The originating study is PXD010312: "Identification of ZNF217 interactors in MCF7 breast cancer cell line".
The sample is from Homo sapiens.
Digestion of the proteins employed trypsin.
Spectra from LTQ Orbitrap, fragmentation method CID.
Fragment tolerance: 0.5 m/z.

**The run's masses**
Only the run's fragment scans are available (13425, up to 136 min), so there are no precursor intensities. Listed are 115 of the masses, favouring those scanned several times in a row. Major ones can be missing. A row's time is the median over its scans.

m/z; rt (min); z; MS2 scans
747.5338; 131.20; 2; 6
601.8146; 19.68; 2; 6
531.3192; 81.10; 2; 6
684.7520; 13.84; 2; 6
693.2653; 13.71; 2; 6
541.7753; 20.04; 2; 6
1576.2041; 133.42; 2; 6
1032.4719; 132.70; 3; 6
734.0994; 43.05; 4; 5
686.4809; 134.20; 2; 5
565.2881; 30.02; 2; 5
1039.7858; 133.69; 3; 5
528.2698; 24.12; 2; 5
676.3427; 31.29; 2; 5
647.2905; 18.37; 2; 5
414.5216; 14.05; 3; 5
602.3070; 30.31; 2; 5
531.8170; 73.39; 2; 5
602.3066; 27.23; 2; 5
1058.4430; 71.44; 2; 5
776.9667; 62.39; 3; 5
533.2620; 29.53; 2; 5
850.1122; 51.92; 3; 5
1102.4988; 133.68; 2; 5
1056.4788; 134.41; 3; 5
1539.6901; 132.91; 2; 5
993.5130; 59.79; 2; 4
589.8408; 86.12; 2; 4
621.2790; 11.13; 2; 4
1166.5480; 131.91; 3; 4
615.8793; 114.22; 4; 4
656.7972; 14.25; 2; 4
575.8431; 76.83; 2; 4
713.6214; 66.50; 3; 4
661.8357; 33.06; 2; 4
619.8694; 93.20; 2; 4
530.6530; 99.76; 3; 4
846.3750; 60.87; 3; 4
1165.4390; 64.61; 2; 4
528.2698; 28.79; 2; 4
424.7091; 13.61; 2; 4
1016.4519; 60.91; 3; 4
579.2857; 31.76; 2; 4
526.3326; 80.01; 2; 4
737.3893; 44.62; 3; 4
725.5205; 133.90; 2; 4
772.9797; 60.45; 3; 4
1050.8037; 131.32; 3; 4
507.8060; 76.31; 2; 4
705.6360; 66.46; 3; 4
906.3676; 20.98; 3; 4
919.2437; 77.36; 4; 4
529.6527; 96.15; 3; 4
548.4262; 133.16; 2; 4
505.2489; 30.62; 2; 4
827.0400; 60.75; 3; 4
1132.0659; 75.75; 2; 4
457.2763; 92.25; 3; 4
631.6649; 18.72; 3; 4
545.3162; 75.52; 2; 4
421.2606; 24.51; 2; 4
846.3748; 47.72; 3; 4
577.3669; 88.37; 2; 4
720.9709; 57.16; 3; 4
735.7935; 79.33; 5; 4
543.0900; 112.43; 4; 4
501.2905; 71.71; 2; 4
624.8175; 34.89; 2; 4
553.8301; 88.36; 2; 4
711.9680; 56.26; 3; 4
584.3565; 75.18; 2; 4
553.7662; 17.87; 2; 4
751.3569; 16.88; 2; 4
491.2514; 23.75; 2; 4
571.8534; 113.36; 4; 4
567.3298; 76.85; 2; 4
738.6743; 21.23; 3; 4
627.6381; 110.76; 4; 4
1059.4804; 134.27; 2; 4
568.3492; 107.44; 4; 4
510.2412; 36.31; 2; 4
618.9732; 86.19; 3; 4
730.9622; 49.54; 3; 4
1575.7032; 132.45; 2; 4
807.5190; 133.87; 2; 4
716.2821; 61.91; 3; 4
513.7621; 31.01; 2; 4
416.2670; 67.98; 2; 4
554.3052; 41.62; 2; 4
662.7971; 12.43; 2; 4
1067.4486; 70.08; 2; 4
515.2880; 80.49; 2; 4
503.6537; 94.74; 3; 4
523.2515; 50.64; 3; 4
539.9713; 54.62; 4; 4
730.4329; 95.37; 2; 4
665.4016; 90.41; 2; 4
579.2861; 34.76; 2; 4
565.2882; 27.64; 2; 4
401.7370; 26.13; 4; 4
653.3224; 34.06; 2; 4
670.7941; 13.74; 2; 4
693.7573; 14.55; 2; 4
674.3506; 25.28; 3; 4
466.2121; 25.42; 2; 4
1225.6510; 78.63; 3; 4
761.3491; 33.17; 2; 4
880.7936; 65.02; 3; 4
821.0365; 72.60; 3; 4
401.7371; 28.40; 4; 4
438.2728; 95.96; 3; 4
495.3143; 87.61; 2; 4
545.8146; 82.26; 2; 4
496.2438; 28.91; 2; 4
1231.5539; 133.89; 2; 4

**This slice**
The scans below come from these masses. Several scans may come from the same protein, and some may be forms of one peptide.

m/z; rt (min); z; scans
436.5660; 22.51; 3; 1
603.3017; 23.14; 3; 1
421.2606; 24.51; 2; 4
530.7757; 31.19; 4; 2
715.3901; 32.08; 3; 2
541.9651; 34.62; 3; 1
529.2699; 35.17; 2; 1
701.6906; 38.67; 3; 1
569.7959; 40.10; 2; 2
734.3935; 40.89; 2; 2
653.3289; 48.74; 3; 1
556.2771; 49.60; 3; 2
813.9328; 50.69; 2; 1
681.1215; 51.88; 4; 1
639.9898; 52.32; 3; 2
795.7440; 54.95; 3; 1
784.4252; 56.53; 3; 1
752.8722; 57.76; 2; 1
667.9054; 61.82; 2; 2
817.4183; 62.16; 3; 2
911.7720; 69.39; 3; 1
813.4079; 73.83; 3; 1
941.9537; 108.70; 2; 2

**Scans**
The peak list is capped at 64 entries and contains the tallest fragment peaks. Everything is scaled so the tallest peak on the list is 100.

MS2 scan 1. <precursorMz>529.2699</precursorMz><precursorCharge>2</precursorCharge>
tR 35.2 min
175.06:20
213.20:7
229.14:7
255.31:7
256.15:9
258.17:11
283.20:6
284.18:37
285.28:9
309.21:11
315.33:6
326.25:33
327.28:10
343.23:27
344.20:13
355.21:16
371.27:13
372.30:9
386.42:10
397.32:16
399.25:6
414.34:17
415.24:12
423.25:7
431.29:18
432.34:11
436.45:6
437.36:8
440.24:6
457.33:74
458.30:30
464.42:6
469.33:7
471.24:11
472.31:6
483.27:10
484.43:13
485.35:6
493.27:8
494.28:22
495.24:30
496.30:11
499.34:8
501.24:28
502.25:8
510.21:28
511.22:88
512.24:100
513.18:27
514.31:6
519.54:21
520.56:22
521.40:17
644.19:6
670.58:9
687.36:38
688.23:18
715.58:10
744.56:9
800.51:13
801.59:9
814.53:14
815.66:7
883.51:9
Fragment annotation: 175.06 -> y1; 229.14 -> y2-NH3; 315.33 -> a2; 326.25 -> b2-NH3; 343.23 -> b2; 386.42 -> a3; 397.32 -> b3-NH3; 414.34 -> b3; 436.45 -> y7++; 511.22 -> b4-H2O; 512.24 -> b4-NH3 or y4-NH3; 520.56 -> parent-H2O++; 644.19 -> y5; 715.58 -> y6; 883.51 -> b7
Peptide call: WRADPWAR - 90%
Protein: Lysine-specific histone demethylase 1A (KDM1A, O60341)

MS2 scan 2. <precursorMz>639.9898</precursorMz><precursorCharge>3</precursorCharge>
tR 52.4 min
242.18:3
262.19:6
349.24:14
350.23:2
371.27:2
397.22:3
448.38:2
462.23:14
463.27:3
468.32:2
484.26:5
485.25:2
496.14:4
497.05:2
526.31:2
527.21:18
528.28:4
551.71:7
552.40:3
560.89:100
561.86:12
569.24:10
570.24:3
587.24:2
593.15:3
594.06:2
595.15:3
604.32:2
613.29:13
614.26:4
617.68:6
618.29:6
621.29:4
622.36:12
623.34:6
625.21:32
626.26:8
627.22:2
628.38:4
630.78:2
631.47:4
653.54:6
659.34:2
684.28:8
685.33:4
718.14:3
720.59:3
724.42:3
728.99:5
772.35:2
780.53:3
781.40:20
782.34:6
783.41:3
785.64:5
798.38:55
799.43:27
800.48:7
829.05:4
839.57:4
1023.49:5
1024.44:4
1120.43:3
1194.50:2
Fragment annotation: 242.18 -> b2; 262.19 -> y2; 349.24 -> y3; 350.23 -> y3 isotope; 371.27 -> b3; 448.38 -> b8++; 462.23 -> y4; 463.27 -> y4 isotope; 484.26 -> b4; 560.89 -> y10++; 613.29 -> b5; 614.26 -> b5 isotope; 625.21 -> y5; 626.26 -> y5 isotope; 653.54 -> y12++; 684.28 -> b6; 685.33 -> b6 isotope; 724.42 -> y6; 728.99 -> b13++; 781.40 -> b7-NH3; 782.34 -> b7-NH3 isotope; 798.38 -> b7; 799.43 -> b7 isotope; 829.05 -> b15++; 1023.49 -> y9; 1024.44 -> y9 isotope; 1194.50 -> b11
Peptide call: LQELEANPPSDVYLSSR - 99%
Protein: Lysine-specific histone demethylase 1A (KDM1A, O60341)

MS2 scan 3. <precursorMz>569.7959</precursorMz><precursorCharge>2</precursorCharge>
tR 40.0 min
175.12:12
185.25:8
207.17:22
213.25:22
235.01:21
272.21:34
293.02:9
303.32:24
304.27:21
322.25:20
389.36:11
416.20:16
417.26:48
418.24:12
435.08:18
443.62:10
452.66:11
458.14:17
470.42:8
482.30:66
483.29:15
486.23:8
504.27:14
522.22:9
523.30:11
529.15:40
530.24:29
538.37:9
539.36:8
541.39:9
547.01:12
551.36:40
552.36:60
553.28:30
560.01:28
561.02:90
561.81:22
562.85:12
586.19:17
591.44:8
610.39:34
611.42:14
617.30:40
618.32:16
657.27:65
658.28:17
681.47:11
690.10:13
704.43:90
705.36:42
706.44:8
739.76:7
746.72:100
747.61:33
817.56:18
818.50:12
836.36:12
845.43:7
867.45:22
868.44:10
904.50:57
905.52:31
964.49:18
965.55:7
Fragment annotation: 175.12 -> y1; 207.17 -> a2; 235.01 -> b2; 303.32 -> y2; 322.25 -> b3; 416.20 -> y3; 417.26 -> b4-H2O; 418.24 -> b4-H2O isotope; 435.08 -> b4; 504.27 -> b5-H2O; 522.22 -> b5; 561.02 -> parent-H2O++; 591.44 -> b6-H2O; 617.30 -> y5; 618.32 -> y5 isotope; 704.43 -> y6; 705.36 -> y6 isotope; 817.56 -> y7; 836.36 -> b8; 904.50 -> y8; 905.52 -> y8 isotope; 964.49 -> b9; 965.55 -> b9 isotope
Peptide call: SFSISSNLQR - 90%

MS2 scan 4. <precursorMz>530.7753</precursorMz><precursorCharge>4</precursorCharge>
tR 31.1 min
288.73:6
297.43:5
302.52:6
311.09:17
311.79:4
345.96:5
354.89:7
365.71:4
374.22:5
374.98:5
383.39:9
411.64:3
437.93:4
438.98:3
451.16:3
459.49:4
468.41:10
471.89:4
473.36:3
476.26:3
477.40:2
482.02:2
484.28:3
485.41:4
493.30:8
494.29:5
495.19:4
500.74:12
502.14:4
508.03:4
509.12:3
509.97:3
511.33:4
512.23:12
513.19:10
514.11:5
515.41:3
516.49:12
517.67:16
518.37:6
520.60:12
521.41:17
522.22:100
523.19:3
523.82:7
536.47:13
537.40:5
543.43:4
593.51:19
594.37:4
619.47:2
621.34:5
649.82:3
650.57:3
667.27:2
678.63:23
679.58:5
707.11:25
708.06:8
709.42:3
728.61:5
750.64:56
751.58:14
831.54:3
Fragment annotation: 311.09 -> b6++; 383.39 -> b8++; 468.41 -> b10++; 493.30 -> b5; 500.74 -> y14+++; 516.49 -> b11-H2O++; 536.47 -> y9++; 593.51 -> y10++; 621.34 -> b6; 678.63 -> y12++; 707.11 -> y13++; 750.64 -> y14++
Peptide call: QHGAVQSGGLNPELNDKLSR - 99%
Protein: Zinc finger transcription factor Trps1 (TRPS1, Q9UHF7)

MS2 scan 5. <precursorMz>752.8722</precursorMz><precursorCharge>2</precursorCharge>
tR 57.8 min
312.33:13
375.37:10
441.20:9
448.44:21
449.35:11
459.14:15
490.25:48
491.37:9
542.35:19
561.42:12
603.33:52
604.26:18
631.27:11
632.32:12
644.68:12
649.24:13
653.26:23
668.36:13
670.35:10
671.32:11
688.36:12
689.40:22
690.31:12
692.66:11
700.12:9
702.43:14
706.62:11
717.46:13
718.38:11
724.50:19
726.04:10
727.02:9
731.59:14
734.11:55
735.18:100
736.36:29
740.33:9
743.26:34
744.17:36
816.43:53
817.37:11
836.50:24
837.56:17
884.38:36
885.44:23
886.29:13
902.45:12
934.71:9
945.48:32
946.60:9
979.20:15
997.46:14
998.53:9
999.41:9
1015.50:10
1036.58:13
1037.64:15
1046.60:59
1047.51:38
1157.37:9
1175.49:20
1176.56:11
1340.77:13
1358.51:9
Fragment annotation: 441.20 -> b4-H2O; 459.14 -> b4; 490.25 -> y4; 491.37 -> y4 isotope; 603.33 -> y5; 604.26 -> y5 isotope; 671.32 -> b6-H2O; 688.36 -> y12++; 689.40 -> b6; 690.31 -> b6 isotope; 702.43 -> y6; 744.17 -> parent-H2O++; 816.43 -> y7; 817.37 -> y7 isotope; 884.38 -> b8-H2O; 885.44 -> b8-H2O isotope; 902.45 -> b8; 945.48 -> y8; 946.60 -> y8 isotope; 997.46 -> b9-H2O; 998.53 -> b9-H2O isotope; 1015.50 -> b9; 1046.60 -> y9; 1047.51 -> y9 isotope; 1175.49 -> y10; 1176.56 -> y10 isotope
Peptide call: ESLETENVLDDIK - 99%
Protein: DNA endonuclease RBBP8 (RBBP8, Q99708)

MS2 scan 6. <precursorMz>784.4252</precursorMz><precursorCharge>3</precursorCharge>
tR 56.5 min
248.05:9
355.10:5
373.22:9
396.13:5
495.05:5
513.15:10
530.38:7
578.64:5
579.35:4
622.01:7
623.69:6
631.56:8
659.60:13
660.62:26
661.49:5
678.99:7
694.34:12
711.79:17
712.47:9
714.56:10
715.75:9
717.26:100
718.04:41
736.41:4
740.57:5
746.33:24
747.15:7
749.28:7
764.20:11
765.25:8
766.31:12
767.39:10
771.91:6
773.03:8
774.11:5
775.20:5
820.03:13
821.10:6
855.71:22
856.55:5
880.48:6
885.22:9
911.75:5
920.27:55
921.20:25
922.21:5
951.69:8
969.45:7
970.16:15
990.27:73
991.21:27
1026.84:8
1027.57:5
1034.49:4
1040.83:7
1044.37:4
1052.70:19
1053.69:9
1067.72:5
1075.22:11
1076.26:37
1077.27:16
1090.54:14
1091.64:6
Fragment annotation: 248.05 -> y2; 396.13 -> b4-H2O; 513.15 -> b5; 631.56 -> b12++; 659.60 -> y12++; 717.26 -> y7; 736.41 -> b14++; 746.33 -> y21+++; 766.31 -> b8-H2O; 820.03 -> y15++; 855.71 -> y16++; 880.48 -> y8; 920.27 -> y17++; 969.45 -> y18++; 1026.84 -> y19++; 1034.49 -> b10; 1052.70 -> b20++; 1075.22 -> y20++; 1090.54 -> y10; 1091.64 -> y10 isotope
Peptide call: DSPNVEAAHLARPIYGLAVETK - 90%
Protein: Zinc finger transcription factor Trps1 (TRPS1, Q9UHF7)

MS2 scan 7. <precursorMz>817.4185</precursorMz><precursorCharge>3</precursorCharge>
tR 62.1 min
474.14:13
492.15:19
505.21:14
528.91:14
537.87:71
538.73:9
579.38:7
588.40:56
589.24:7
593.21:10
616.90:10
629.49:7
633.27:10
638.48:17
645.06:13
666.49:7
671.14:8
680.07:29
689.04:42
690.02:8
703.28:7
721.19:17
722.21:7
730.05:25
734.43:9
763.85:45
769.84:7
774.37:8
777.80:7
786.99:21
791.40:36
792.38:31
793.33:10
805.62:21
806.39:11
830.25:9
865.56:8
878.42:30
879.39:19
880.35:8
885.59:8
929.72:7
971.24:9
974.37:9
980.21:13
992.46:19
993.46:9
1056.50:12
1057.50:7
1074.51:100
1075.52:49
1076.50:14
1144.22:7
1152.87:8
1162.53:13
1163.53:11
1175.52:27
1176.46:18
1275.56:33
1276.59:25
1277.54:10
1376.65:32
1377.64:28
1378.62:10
Fragment annotation: 474.14 -> b5-H2O; 492.15 -> b5; 505.21 -> y4; 537.87 -> y10++; 588.40 -> y11++; 593.21 -> b6; 629.49 -> b13-H2O++; 633.27 -> y5; 638.48 -> b13++; 645.06 -> y12++; 680.07 -> b14-H2O++; 689.04 -> b14++; 703.28 -> b7-H2O; 721.19 -> b7; 722.21 -> b7 isotope; 730.05 -> y14++; 734.43 -> y6; 774.37 -> y7-NH3 or b8-H2O; 791.40 -> y7; 830.25 -> y16++ or b17++; 865.56 -> y17++; 878.42 -> y8; 929.72 -> y18++; 974.37 -> b10-H2O; 980.21 -> y19++; 992.46 -> b10; 993.46 -> b10 isotope; 1056.50 -> y10-H2O; 1074.51 -> y10; 1075.52 -> y10 isotope; 1162.53 -> b12; 1163.53 -> b12 isotope; 1175.52 -> y11; 1176.46 -> y11 isotope; 1275.56 -> b13; 1276.59 -> b13 isotope; 1376.65 -> b14; 1377.64 -> b14 isotope
Peptide call: GSPSYTQASLGLLTPVSGTQEQTK - 99%
Protein: Zinc finger transcription factor Trps1 (TRPS1, Q9UHF7)

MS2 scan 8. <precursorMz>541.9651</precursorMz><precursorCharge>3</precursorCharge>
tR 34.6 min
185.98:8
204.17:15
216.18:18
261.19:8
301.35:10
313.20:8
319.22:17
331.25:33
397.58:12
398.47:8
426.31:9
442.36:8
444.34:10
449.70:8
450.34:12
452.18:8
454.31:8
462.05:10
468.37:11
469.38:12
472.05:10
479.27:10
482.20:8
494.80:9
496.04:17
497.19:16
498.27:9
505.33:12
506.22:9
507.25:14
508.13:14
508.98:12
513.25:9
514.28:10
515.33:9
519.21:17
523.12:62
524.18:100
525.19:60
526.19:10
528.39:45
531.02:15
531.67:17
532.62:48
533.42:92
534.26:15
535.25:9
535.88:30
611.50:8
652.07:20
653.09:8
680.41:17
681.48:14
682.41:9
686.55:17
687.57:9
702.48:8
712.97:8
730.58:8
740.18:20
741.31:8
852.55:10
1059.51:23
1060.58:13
Fragment annotation: nothing assigned
Peptide call: none found

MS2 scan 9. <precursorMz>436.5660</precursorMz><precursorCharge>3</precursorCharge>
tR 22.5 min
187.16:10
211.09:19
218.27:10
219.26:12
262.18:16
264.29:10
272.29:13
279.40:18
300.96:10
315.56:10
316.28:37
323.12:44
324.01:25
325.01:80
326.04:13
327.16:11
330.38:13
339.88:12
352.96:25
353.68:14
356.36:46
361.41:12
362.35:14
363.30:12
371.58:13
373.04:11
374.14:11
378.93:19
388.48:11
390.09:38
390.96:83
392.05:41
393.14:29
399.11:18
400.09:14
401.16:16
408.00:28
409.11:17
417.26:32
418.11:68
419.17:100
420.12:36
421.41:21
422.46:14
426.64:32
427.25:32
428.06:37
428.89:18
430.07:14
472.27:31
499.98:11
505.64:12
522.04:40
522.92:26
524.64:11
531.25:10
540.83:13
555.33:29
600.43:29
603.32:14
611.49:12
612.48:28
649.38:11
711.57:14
Fragment annotation: 262.18 -> b2; 361.41 -> y3; 418.11 -> b4 or b8++; 522.04 -> b10-H2O++; 603.32 -> y5
Peptide call: FNGVSEAELLTK - 90%
Protein: G/T mismatch-specific thymine DNA glycosylase (TDG, Q13569)

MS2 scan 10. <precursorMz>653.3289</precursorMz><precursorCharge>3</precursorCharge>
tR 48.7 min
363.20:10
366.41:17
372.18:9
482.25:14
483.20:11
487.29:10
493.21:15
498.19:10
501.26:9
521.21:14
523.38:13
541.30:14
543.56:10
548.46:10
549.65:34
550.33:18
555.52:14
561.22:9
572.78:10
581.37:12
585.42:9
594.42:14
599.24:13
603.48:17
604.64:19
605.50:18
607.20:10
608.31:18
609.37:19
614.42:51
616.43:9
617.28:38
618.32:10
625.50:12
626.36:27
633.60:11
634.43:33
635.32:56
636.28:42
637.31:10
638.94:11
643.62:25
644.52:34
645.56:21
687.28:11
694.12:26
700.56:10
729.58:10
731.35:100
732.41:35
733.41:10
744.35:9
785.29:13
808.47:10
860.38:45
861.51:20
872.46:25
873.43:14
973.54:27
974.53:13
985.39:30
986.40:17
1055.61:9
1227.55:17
Fragment annotation: 363.20 -> y3; 366.41 -> y7++; 372.18 -> b4; 487.29 -> y9++; 493.21 -> b10++; 501.26 -> b5; 521.21 -> y5; 549.65 -> b11++; 608.31 -> y11++; 614.42 -> b12++; 617.28 -> y6-NH3; 618.32 -> y6-NH3 isotope; 634.43 -> y6; 687.28 -> b7; 729.58 -> y14++; 731.35 -> y7; 732.41 -> y7 isotope; 744.35 -> b8; 860.38 -> y8; 861.51 -> y8 isotope; 872.46 -> b9; 873.43 -> b9 isotope; 973.54 -> y9; 974.53 -> y9 isotope; 985.39 -> b10; 986.40 -> b10 isotope; 1227.55 -> b12
Peptide call: NVASEGEGQILEPIGTESK - 99%
Protein: Zinc finger transcription factor Trps1 (TRPS1, Q9UHF7)

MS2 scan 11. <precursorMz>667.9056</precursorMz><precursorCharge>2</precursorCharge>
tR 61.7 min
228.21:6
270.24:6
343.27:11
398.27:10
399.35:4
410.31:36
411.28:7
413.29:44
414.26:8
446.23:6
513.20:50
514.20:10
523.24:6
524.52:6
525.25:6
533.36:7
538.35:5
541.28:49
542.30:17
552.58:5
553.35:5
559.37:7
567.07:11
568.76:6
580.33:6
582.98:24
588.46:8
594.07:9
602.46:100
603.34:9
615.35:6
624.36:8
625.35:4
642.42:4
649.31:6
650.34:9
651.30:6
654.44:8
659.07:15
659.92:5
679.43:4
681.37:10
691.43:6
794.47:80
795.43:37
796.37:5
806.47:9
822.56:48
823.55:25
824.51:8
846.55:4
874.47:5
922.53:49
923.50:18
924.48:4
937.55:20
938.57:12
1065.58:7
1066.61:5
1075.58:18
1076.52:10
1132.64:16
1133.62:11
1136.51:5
Fragment annotation: 270.24 -> b3; 398.27 -> b4; 399.35 -> b4 isotope; 413.29 -> y4; 414.26 -> y4 isotope; 513.20 -> b5; 514.20 -> b5 isotope; 533.36 -> y10++; 541.28 -> y5; 542.30 -> y5 isotope; 567.07 -> b11++; 582.98 -> y11++; 602.46 -> b12++; 654.44 -> y6; 659.07 -> parent-H2O++; 681.37 -> b7; 794.47 -> b8; 795.43 -> b8 isotope; 822.56 -> y8; 823.55 -> y8 isotope; 922.53 -> b9; 923.50 -> b9 isotope; 937.55 -> y9; 938.57 -> y9 isotope; 1065.58 -> y10; 1066.61 -> y10 isotope; 1132.64 -> b11; 1133.62 -> b11 isotope
Peptide call: AVVQDPALKPLAL - 99%
Protein: Carbonic anhydrase 2 (CA2, P00921, Bos taurus), a common contaminant

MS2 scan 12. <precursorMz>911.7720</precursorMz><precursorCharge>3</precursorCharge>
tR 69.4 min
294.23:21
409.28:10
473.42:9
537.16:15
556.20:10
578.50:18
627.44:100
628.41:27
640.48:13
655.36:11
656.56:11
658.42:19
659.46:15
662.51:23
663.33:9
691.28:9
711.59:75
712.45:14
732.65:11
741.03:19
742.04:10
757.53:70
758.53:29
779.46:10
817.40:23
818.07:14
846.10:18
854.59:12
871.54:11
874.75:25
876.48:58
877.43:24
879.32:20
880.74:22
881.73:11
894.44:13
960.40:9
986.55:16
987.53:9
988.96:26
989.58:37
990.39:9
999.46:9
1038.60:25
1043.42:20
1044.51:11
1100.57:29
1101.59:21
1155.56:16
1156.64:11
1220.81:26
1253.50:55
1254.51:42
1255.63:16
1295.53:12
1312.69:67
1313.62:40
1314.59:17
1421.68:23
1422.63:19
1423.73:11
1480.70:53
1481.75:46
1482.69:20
Fragment annotation: 294.23 -> y2; 409.28 -> y3; 473.42 -> y8-H3PO4++; 537.16 -> y4; 627.44 -> y10++; 640.48 -> b6-H2O; 658.42 -> b6; 662.51 -> y12-H3PO4++; 711.59 -> y12++; 741.03 -> b14++; 757.53 -> b7; 758.53 -> b7 isotope; 779.46 -> y6; 817.40 -> y14++; 846.10 -> b16++; 871.54 -> b8; 874.75 -> y15++; 876.48 -> y7; 877.43 -> y7 isotope; 879.32 -> parent-H3PO4+++; 880.74 -> b17-H3PO4++; 986.55 -> b9; 987.53 -> b9 isotope; 988.96 -> y17++; 1038.60 -> y18++; 1043.42 -> y8; 1044.51 -> y8 isotope; 1100.57 -> b10; 1101.59 -> b10 isotope; 1155.56 -> y10-H3PO4; 1220.81 -> b22++; 1253.50 -> y10; 1254.51 -> y10 isotope; 1312.69 -> b12; 1313.62 -> b12 isotope; 1421.68 -> y12; 1422.63 -> y12 isotope; 1480.70 -> b14; 1481.75 -> b14 isotope
Peptide call: SKTDLLVNDNPDPAPLS[Phospho]PELQDFK - 99%
Protein: Zinc finger transcription factor Trps1 (TRPS1, Q9UHF7)

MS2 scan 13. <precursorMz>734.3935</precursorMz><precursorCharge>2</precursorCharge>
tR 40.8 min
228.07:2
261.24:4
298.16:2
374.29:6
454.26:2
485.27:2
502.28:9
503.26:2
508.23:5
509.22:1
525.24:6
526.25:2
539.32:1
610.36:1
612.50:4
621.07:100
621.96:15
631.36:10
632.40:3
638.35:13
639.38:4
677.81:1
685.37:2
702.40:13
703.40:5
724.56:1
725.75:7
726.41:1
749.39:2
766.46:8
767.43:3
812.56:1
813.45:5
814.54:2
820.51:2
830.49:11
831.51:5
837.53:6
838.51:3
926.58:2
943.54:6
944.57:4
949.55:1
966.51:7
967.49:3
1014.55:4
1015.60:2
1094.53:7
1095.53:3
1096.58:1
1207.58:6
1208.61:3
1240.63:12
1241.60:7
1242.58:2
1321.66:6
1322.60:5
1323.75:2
Fragment annotation: 261.24 -> y2; 374.29 -> y3; 454.26 -> b4; 485.27 -> y4-NH3; 502.28 -> y4; 503.26 -> y4 isotope; 508.23 -> b5-NH3; 509.22 -> b5-NH3 isotope; 525.24 -> b5; 526.25 -> b5 isotope; 621.07 -> y11++; 631.36 -> y5; 632.40 -> y5 isotope; 638.35 -> b6; 639.38 -> b6 isotope; 685.37 -> y6-NH3; 702.40 -> y6; 703.40 -> y6 isotope; 749.39 -> b7-NH3; 766.46 -> b7; 767.43 -> b7 isotope; 813.45 -> y7-NH3; 814.54 -> y7-NH3 isotope; 830.49 -> y7; 831.51 -> y7 isotope; 837.53 -> b8; 838.51 -> b8 isotope; 943.54 -> y8; 944.57 -> y8 isotope; 966.51 -> b9; 967.49 -> b9 isotope; 1014.55 -> y9; 1015.60 -> y9 isotope; 1094.53 -> b10; 1095.53 -> b10 isotope; 1207.58 -> b11; 1208.61 -> b11 isotope; 1240.63 -> y11; 1241.60 -> y11 isotope; 1321.66 -> b12; 1322.60 -> b12 isotope
Peptide call: LNPEALQAEQLNK - 99%
Protein: Zinc finger transcription factor Trps1 (TRPS1, Q9UHF7)

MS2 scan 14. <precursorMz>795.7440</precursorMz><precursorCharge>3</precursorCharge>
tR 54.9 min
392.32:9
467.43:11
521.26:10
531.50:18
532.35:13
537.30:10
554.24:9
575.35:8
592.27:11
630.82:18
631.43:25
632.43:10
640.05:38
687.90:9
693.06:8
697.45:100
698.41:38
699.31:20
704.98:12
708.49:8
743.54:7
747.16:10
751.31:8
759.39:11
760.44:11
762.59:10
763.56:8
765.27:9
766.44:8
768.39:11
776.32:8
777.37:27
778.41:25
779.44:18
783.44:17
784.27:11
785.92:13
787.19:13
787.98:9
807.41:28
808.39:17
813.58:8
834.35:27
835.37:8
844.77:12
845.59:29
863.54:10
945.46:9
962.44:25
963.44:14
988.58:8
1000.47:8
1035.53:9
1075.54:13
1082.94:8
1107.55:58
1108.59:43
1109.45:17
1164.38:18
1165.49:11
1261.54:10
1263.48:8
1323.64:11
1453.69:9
Fragment annotation: 467.43 -> b9++; 575.35 -> b11++; 640.05 -> b12++; 697.45 -> b7; 698.41 -> b7 isotope; 759.39 -> y7-NH3; 776.32 -> y7; 844.77 -> y15++; 863.54 -> y8; 1107.55 -> y10; 1108.59 -> y10 isotope; 1323.64 -> y12
Peptide call: IRGAALDVHESEPFSFSQGPLK - 90%
Protein: C-terminal-binding protein 1 (CTBP1, Q13363)

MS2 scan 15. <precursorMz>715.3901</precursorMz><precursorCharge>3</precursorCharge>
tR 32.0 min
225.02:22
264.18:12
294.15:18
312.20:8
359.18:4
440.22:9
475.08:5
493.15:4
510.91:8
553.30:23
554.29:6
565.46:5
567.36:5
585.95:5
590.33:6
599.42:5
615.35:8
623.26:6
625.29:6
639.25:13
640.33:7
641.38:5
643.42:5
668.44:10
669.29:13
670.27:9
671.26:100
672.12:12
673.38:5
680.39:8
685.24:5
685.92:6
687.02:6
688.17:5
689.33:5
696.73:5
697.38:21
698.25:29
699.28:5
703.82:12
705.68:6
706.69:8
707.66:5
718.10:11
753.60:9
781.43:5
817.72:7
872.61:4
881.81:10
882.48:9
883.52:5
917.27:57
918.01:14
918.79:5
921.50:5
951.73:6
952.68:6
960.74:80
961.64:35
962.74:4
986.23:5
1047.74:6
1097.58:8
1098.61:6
Fragment annotation: 225.02 -> b2; 294.15 -> b3-H2O; 312.20 -> b3; 440.22 -> y3; 493.15 -> b5-H2O; 553.30 -> y4; 554.29 -> y4 isotope; 639.25 -> b6; 640.33 -> b6 isotope; 668.44 -> y5; 753.60 -> y13++; 781.43 -> y6; 881.81 -> y15++; 882.48 -> y7; 883.52 -> y7 isotope; 917.27 -> y16++; 921.50 -> b17++; 960.74 -> y17++; 1097.58 -> y9; 1098.61 -> y9 isotope
Peptide call: SHSAQQPVLVSQTLDIHKR - 99%
Protein: Zinc finger transcription factor Trps1 (TRPS1, Q9UHF7)

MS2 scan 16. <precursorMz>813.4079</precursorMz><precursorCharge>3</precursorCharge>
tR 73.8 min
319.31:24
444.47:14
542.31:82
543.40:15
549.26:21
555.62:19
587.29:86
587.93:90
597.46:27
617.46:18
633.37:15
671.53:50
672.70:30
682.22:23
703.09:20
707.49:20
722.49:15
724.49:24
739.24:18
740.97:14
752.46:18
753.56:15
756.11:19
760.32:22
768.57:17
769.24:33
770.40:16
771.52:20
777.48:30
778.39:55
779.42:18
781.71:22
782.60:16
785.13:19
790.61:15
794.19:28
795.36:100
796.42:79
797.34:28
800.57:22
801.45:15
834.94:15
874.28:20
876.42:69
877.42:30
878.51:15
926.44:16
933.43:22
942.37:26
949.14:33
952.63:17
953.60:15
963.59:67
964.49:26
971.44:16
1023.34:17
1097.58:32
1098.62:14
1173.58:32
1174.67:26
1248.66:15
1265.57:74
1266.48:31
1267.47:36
Fragment annotation: 542.31 -> b5; 543.40 -> b5 isotope; 587.29 -> y10++; 633.37 -> b12++ or y5-NH3; 671.53 -> y12++; 768.57 -> y14-H2O++; 771.52 -> b7; 777.48 -> y14++; 779.42 -> y6; 876.42 -> y7; 877.42 -> y7 isotope; 949.14 -> y17++; 963.59 -> y8; 1097.58 -> b10; 1098.62 -> b10 isotope; 1173.58 -> y10; 1174.67 -> y10 isotope; 1265.57 -> b12; 1266.48 -> b12 isotope
Peptide call: TDLLVNDNPDPAPLSPELQDFK - 90%
Protein: Zinc finger transcription factor Trps1 (TRPS1, Q9UHF7)

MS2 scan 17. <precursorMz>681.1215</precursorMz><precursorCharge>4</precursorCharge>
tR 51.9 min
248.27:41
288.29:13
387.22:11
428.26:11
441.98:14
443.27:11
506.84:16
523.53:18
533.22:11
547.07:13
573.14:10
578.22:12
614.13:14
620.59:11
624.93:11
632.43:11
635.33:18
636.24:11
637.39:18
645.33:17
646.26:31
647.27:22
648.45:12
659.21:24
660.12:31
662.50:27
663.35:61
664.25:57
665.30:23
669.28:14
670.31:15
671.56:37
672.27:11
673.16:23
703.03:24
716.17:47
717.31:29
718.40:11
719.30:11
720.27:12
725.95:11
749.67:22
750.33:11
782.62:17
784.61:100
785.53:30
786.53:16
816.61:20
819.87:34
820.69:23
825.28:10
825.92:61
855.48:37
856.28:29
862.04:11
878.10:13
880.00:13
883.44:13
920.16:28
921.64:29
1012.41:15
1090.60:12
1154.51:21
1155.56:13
Against scan 6, the neutral mass is about 370.20 Da heavier. Shared peaks include that scan's y2, y10, y12++, y15++, y16++ and y17++. Shifted by that mass, divided by the ion's charge: that scan's b5 to 883.44 (b8 here), b12++ to 816.61 (b15++ here), b14++ to 921.64 (b17++ here).
Fragment annotation: 248.27 -> y2; 506.84 -> b9++; 523.53 -> y14+++; 547.07 -> y5 or y15+++; 573.14 -> b5; 637.39 -> b12-H2O++; 646.26 -> b12++; 659.21 -> y12++; 670.31 -> b6; 703.03 -> b13++; 716.17 -> y13++; 725.95 -> b20+++; 784.61 -> y14++ or y22+++; 816.61 -> b15++; 819.87 -> y15++; 855.48 -> y16++; 883.44 -> b8; 920.16 -> y17++; 921.64 -> b17++; 1012.41 -> b9; 1090.60 -> y10; 1154.51 -> b11; 1155.56 -> b11 isotope
Peptide call: TLRDSPNVEAAHLARPIYGLAVETK - 99%
Protein: Zinc finger transcription factor Trps1 (TRPS1, Q9UHF7)

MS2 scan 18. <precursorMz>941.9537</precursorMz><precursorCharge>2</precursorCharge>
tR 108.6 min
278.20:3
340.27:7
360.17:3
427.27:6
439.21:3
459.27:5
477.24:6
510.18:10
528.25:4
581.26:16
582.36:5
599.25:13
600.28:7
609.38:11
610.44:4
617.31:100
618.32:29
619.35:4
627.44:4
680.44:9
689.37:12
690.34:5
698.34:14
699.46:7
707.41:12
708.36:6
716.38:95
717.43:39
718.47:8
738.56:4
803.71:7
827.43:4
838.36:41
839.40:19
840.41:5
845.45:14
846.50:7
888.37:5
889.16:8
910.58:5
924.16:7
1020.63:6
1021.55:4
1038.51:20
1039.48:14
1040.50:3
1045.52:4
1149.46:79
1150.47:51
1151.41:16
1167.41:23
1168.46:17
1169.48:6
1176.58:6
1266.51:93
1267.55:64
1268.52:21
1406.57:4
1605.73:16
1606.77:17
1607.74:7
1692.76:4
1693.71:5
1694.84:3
Fragment annotation: nothing assigned
Peptide call: unassigned

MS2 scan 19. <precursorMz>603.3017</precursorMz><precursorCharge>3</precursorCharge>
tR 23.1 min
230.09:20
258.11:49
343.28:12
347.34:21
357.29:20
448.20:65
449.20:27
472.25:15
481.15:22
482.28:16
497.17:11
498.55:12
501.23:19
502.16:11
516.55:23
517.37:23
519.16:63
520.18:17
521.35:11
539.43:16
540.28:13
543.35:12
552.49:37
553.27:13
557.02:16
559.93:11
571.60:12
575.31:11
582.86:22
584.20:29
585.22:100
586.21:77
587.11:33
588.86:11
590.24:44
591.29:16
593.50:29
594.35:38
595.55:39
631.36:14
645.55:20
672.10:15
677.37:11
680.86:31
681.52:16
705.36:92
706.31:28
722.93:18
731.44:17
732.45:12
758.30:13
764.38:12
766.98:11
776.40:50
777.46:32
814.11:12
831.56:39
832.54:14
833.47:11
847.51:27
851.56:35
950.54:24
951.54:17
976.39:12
Fragment annotation: nothing assigned
Peptide call: unassigned

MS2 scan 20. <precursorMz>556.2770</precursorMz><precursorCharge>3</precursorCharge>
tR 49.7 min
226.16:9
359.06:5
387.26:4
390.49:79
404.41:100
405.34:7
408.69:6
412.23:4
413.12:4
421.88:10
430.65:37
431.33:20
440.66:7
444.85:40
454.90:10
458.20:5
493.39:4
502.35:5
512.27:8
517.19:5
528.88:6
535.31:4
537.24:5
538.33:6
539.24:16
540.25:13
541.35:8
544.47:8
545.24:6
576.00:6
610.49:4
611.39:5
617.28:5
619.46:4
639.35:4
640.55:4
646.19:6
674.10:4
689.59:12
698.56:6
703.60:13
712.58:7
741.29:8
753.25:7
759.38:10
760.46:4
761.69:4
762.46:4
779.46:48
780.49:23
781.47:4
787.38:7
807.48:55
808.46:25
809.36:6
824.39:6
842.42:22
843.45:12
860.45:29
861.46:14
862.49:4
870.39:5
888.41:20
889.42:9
Fragment annotation: nothing assigned
Peptide call: no peptide assigned

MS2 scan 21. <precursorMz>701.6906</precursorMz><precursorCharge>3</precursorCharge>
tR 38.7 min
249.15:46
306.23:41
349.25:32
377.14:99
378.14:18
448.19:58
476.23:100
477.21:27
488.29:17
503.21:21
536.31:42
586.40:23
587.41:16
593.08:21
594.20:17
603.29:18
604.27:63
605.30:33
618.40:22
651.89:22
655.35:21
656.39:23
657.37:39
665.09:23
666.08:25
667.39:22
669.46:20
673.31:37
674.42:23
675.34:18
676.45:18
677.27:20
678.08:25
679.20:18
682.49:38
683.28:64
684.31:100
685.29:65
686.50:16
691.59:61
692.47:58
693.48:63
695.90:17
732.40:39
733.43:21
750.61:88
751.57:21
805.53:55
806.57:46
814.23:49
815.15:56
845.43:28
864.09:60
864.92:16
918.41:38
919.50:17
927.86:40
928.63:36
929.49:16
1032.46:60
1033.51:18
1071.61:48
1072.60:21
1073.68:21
Relative to scan 4, the neutral mass is about 17.02 Da lighter. The peaks in common include scan 4's y9++ and y14++. Shifted by that mass: scan 4's b5 to 476.23, b6 to 604.27.
Fragment annotation: 249.15 -> b2; 306.23 -> b3; 377.14 -> b4; 378.14 -> b4 isotope; 476.23 -> b5; 477.21 -> b5 isotope; 503.21 -> y4; 536.31 -> y9++; 604.27 -> b6; 605.30 -> b6 isotope; 618.40 -> y5; 669.46 -> y12-H2O++; 673.31 -> b7-H2O; 695.90 -> parent-H2O+++; 732.40 -> y6; 733.43 -> y6 isotope; 750.61 -> y14++; 814.23 -> y15++; 845.43 -> y7; 864.09 -> y16++; 918.41 -> b10; 919.50 -> b10 isotope; 927.86 -> y18++; 1032.46 -> b11; 1033.51 -> b11 isotope; 1071.61 -> y9; 1072.60 -> y9 isotope
Peptide call: [Gln->pyro-Glu]-QHGAVQSGGLNPELNDKLSR - 99%
Protein: Zinc finger transcription factor Trps1 (TRPS1, Q9UHF7)

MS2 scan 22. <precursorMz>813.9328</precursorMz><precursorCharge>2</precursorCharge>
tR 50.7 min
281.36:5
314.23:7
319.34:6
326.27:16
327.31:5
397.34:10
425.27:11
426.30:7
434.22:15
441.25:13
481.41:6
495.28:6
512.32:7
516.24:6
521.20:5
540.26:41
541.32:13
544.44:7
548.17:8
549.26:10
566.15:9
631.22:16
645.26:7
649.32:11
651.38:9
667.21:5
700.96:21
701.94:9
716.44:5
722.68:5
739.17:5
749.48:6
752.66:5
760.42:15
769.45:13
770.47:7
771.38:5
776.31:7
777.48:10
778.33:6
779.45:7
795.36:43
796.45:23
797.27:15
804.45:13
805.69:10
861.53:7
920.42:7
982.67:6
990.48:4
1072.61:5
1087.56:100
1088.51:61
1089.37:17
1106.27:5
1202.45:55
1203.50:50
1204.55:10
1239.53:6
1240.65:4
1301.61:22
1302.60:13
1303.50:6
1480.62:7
Fragment annotation: 326.27 -> b3; 397.34 -> a4; 425.27 -> b4; 512.32 -> a5; 516.24 -> y4; 540.26 -> b5; 541.32 -> b5 isotope; 544.44 -> y9++; 645.26 -> y5; 651.38 -> y11++; 700.96 -> y12++; 760.42 -> y6; 861.53 -> y7; 990.48 -> y8; 1087.56 -> y9; 1088.51 -> y9 isotope; 1202.45 -> y10; 1203.50 -> y10 isotope; 1239.53 -> b11; 1240.65 -> b11 isotope; 1301.61 -> y11; 1302.60 -> y11 isotope; 1480.62 -> b13
Peptide call: LLVVDPETDEQLQK - 99%
Protein: Na(+)/H(+) exchange regulatory cofactor NHE-RF1 (NHERF1, O14745)

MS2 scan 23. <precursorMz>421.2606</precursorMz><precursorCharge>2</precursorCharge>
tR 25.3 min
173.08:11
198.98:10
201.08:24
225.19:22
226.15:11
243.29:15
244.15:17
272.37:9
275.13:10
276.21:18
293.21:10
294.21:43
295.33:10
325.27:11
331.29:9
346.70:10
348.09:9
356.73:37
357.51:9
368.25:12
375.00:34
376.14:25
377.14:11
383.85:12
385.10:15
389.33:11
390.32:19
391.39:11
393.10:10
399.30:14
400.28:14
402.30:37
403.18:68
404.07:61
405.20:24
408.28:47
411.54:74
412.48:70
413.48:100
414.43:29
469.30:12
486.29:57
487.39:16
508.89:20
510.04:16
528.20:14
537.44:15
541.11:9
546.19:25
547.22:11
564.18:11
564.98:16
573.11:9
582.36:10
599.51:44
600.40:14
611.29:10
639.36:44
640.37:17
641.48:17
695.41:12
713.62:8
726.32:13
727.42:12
Fragment annotation: 225.19 -> b2-H2O; 243.29 -> b2; 276.21 -> y2; 389.33 -> y3; 486.29 -> y4; 487.39 -> y4 isotope; 599.51 -> y5; 600.40 -> y5 isotope; 695.41 -> b6; 713.62 -> y6
Peptide call: KNLPLEK - 45%; KNIPLEK - 45%
These differ only by I and L, which have the same mass.
Protein: Uncharacterized protein C9orf43 (C9orf43, Q8TAL5) (or a close relative)

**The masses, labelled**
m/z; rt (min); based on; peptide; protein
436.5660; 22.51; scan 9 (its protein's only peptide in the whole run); FNGVSEAELLTK; TDG (rests on one peptide)
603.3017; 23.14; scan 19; unassigned; -
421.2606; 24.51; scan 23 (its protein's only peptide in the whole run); KNLPLEK (I or L uncertain); C9orf43 (or a close relative) (rests on one peptide)
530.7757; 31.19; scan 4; QHGAVQSGGLNPELNDKLSR; TRPS1
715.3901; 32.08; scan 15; SHSAQQPVLVSQTLDIHKR; TRPS1
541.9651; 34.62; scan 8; unassigned; -
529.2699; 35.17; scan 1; WRADPWAR; KDM1A
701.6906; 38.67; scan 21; [Gln->pyro-Glu]-QHGAVQSGGLNPELNDKLSR; TRPS1
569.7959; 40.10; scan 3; SFSISSNLQR; -
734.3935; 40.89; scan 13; LNPEALQAEQLNK; TRPS1
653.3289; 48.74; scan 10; NVASEGEGQILEPIGTESK; TRPS1
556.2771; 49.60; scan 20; unassigned; -
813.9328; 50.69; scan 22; LLVVDPETDEQLQK; NHERF1
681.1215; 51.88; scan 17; TLRDSPNVEAAHLARPIYGLAVETK; TRPS1
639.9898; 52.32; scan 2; LQELEANPPSDVYLSSR; KDM1A
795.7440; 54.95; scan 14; IRGAALDVHESEPFSFSQGPLK; CTBP1
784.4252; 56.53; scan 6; DSPNVEAAHLARPIYGLAVETK; TRPS1
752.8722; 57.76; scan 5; ESLETENVLDDIK; RBBP8
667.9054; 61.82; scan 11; AVVQDPALKPLAL; CA2 of Bos taurus, a contaminant
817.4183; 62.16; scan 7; GSPSYTQASLGLLTPVSGTQEQTK; TRPS1
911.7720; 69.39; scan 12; SKTDLLVNDNPDPAPLS[Phospho]PELQDFK; TRPS1
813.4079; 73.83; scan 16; TDLLVNDNPDPAPLSPELQDFK; TRPS1
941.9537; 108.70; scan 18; unassigned; -

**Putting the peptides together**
- Scans 1 and 2: 2 peptides of Lysine-specific histone demethylase 1A (KDM1A, O60341). These scans cover residues 508-524 and 751-758 of its 852 residues.
- Scans 4, 6, 7, 10, 12, 13, 15, 16, 17 and 21: 9 peptides of Zinc finger transcription factor Trps1 (TRPS1, Q9UHF7). These scans cover residues 11-29, 200-223, 458-477, 802-850, 953-965 and 1013-1031 of its 1281 residues.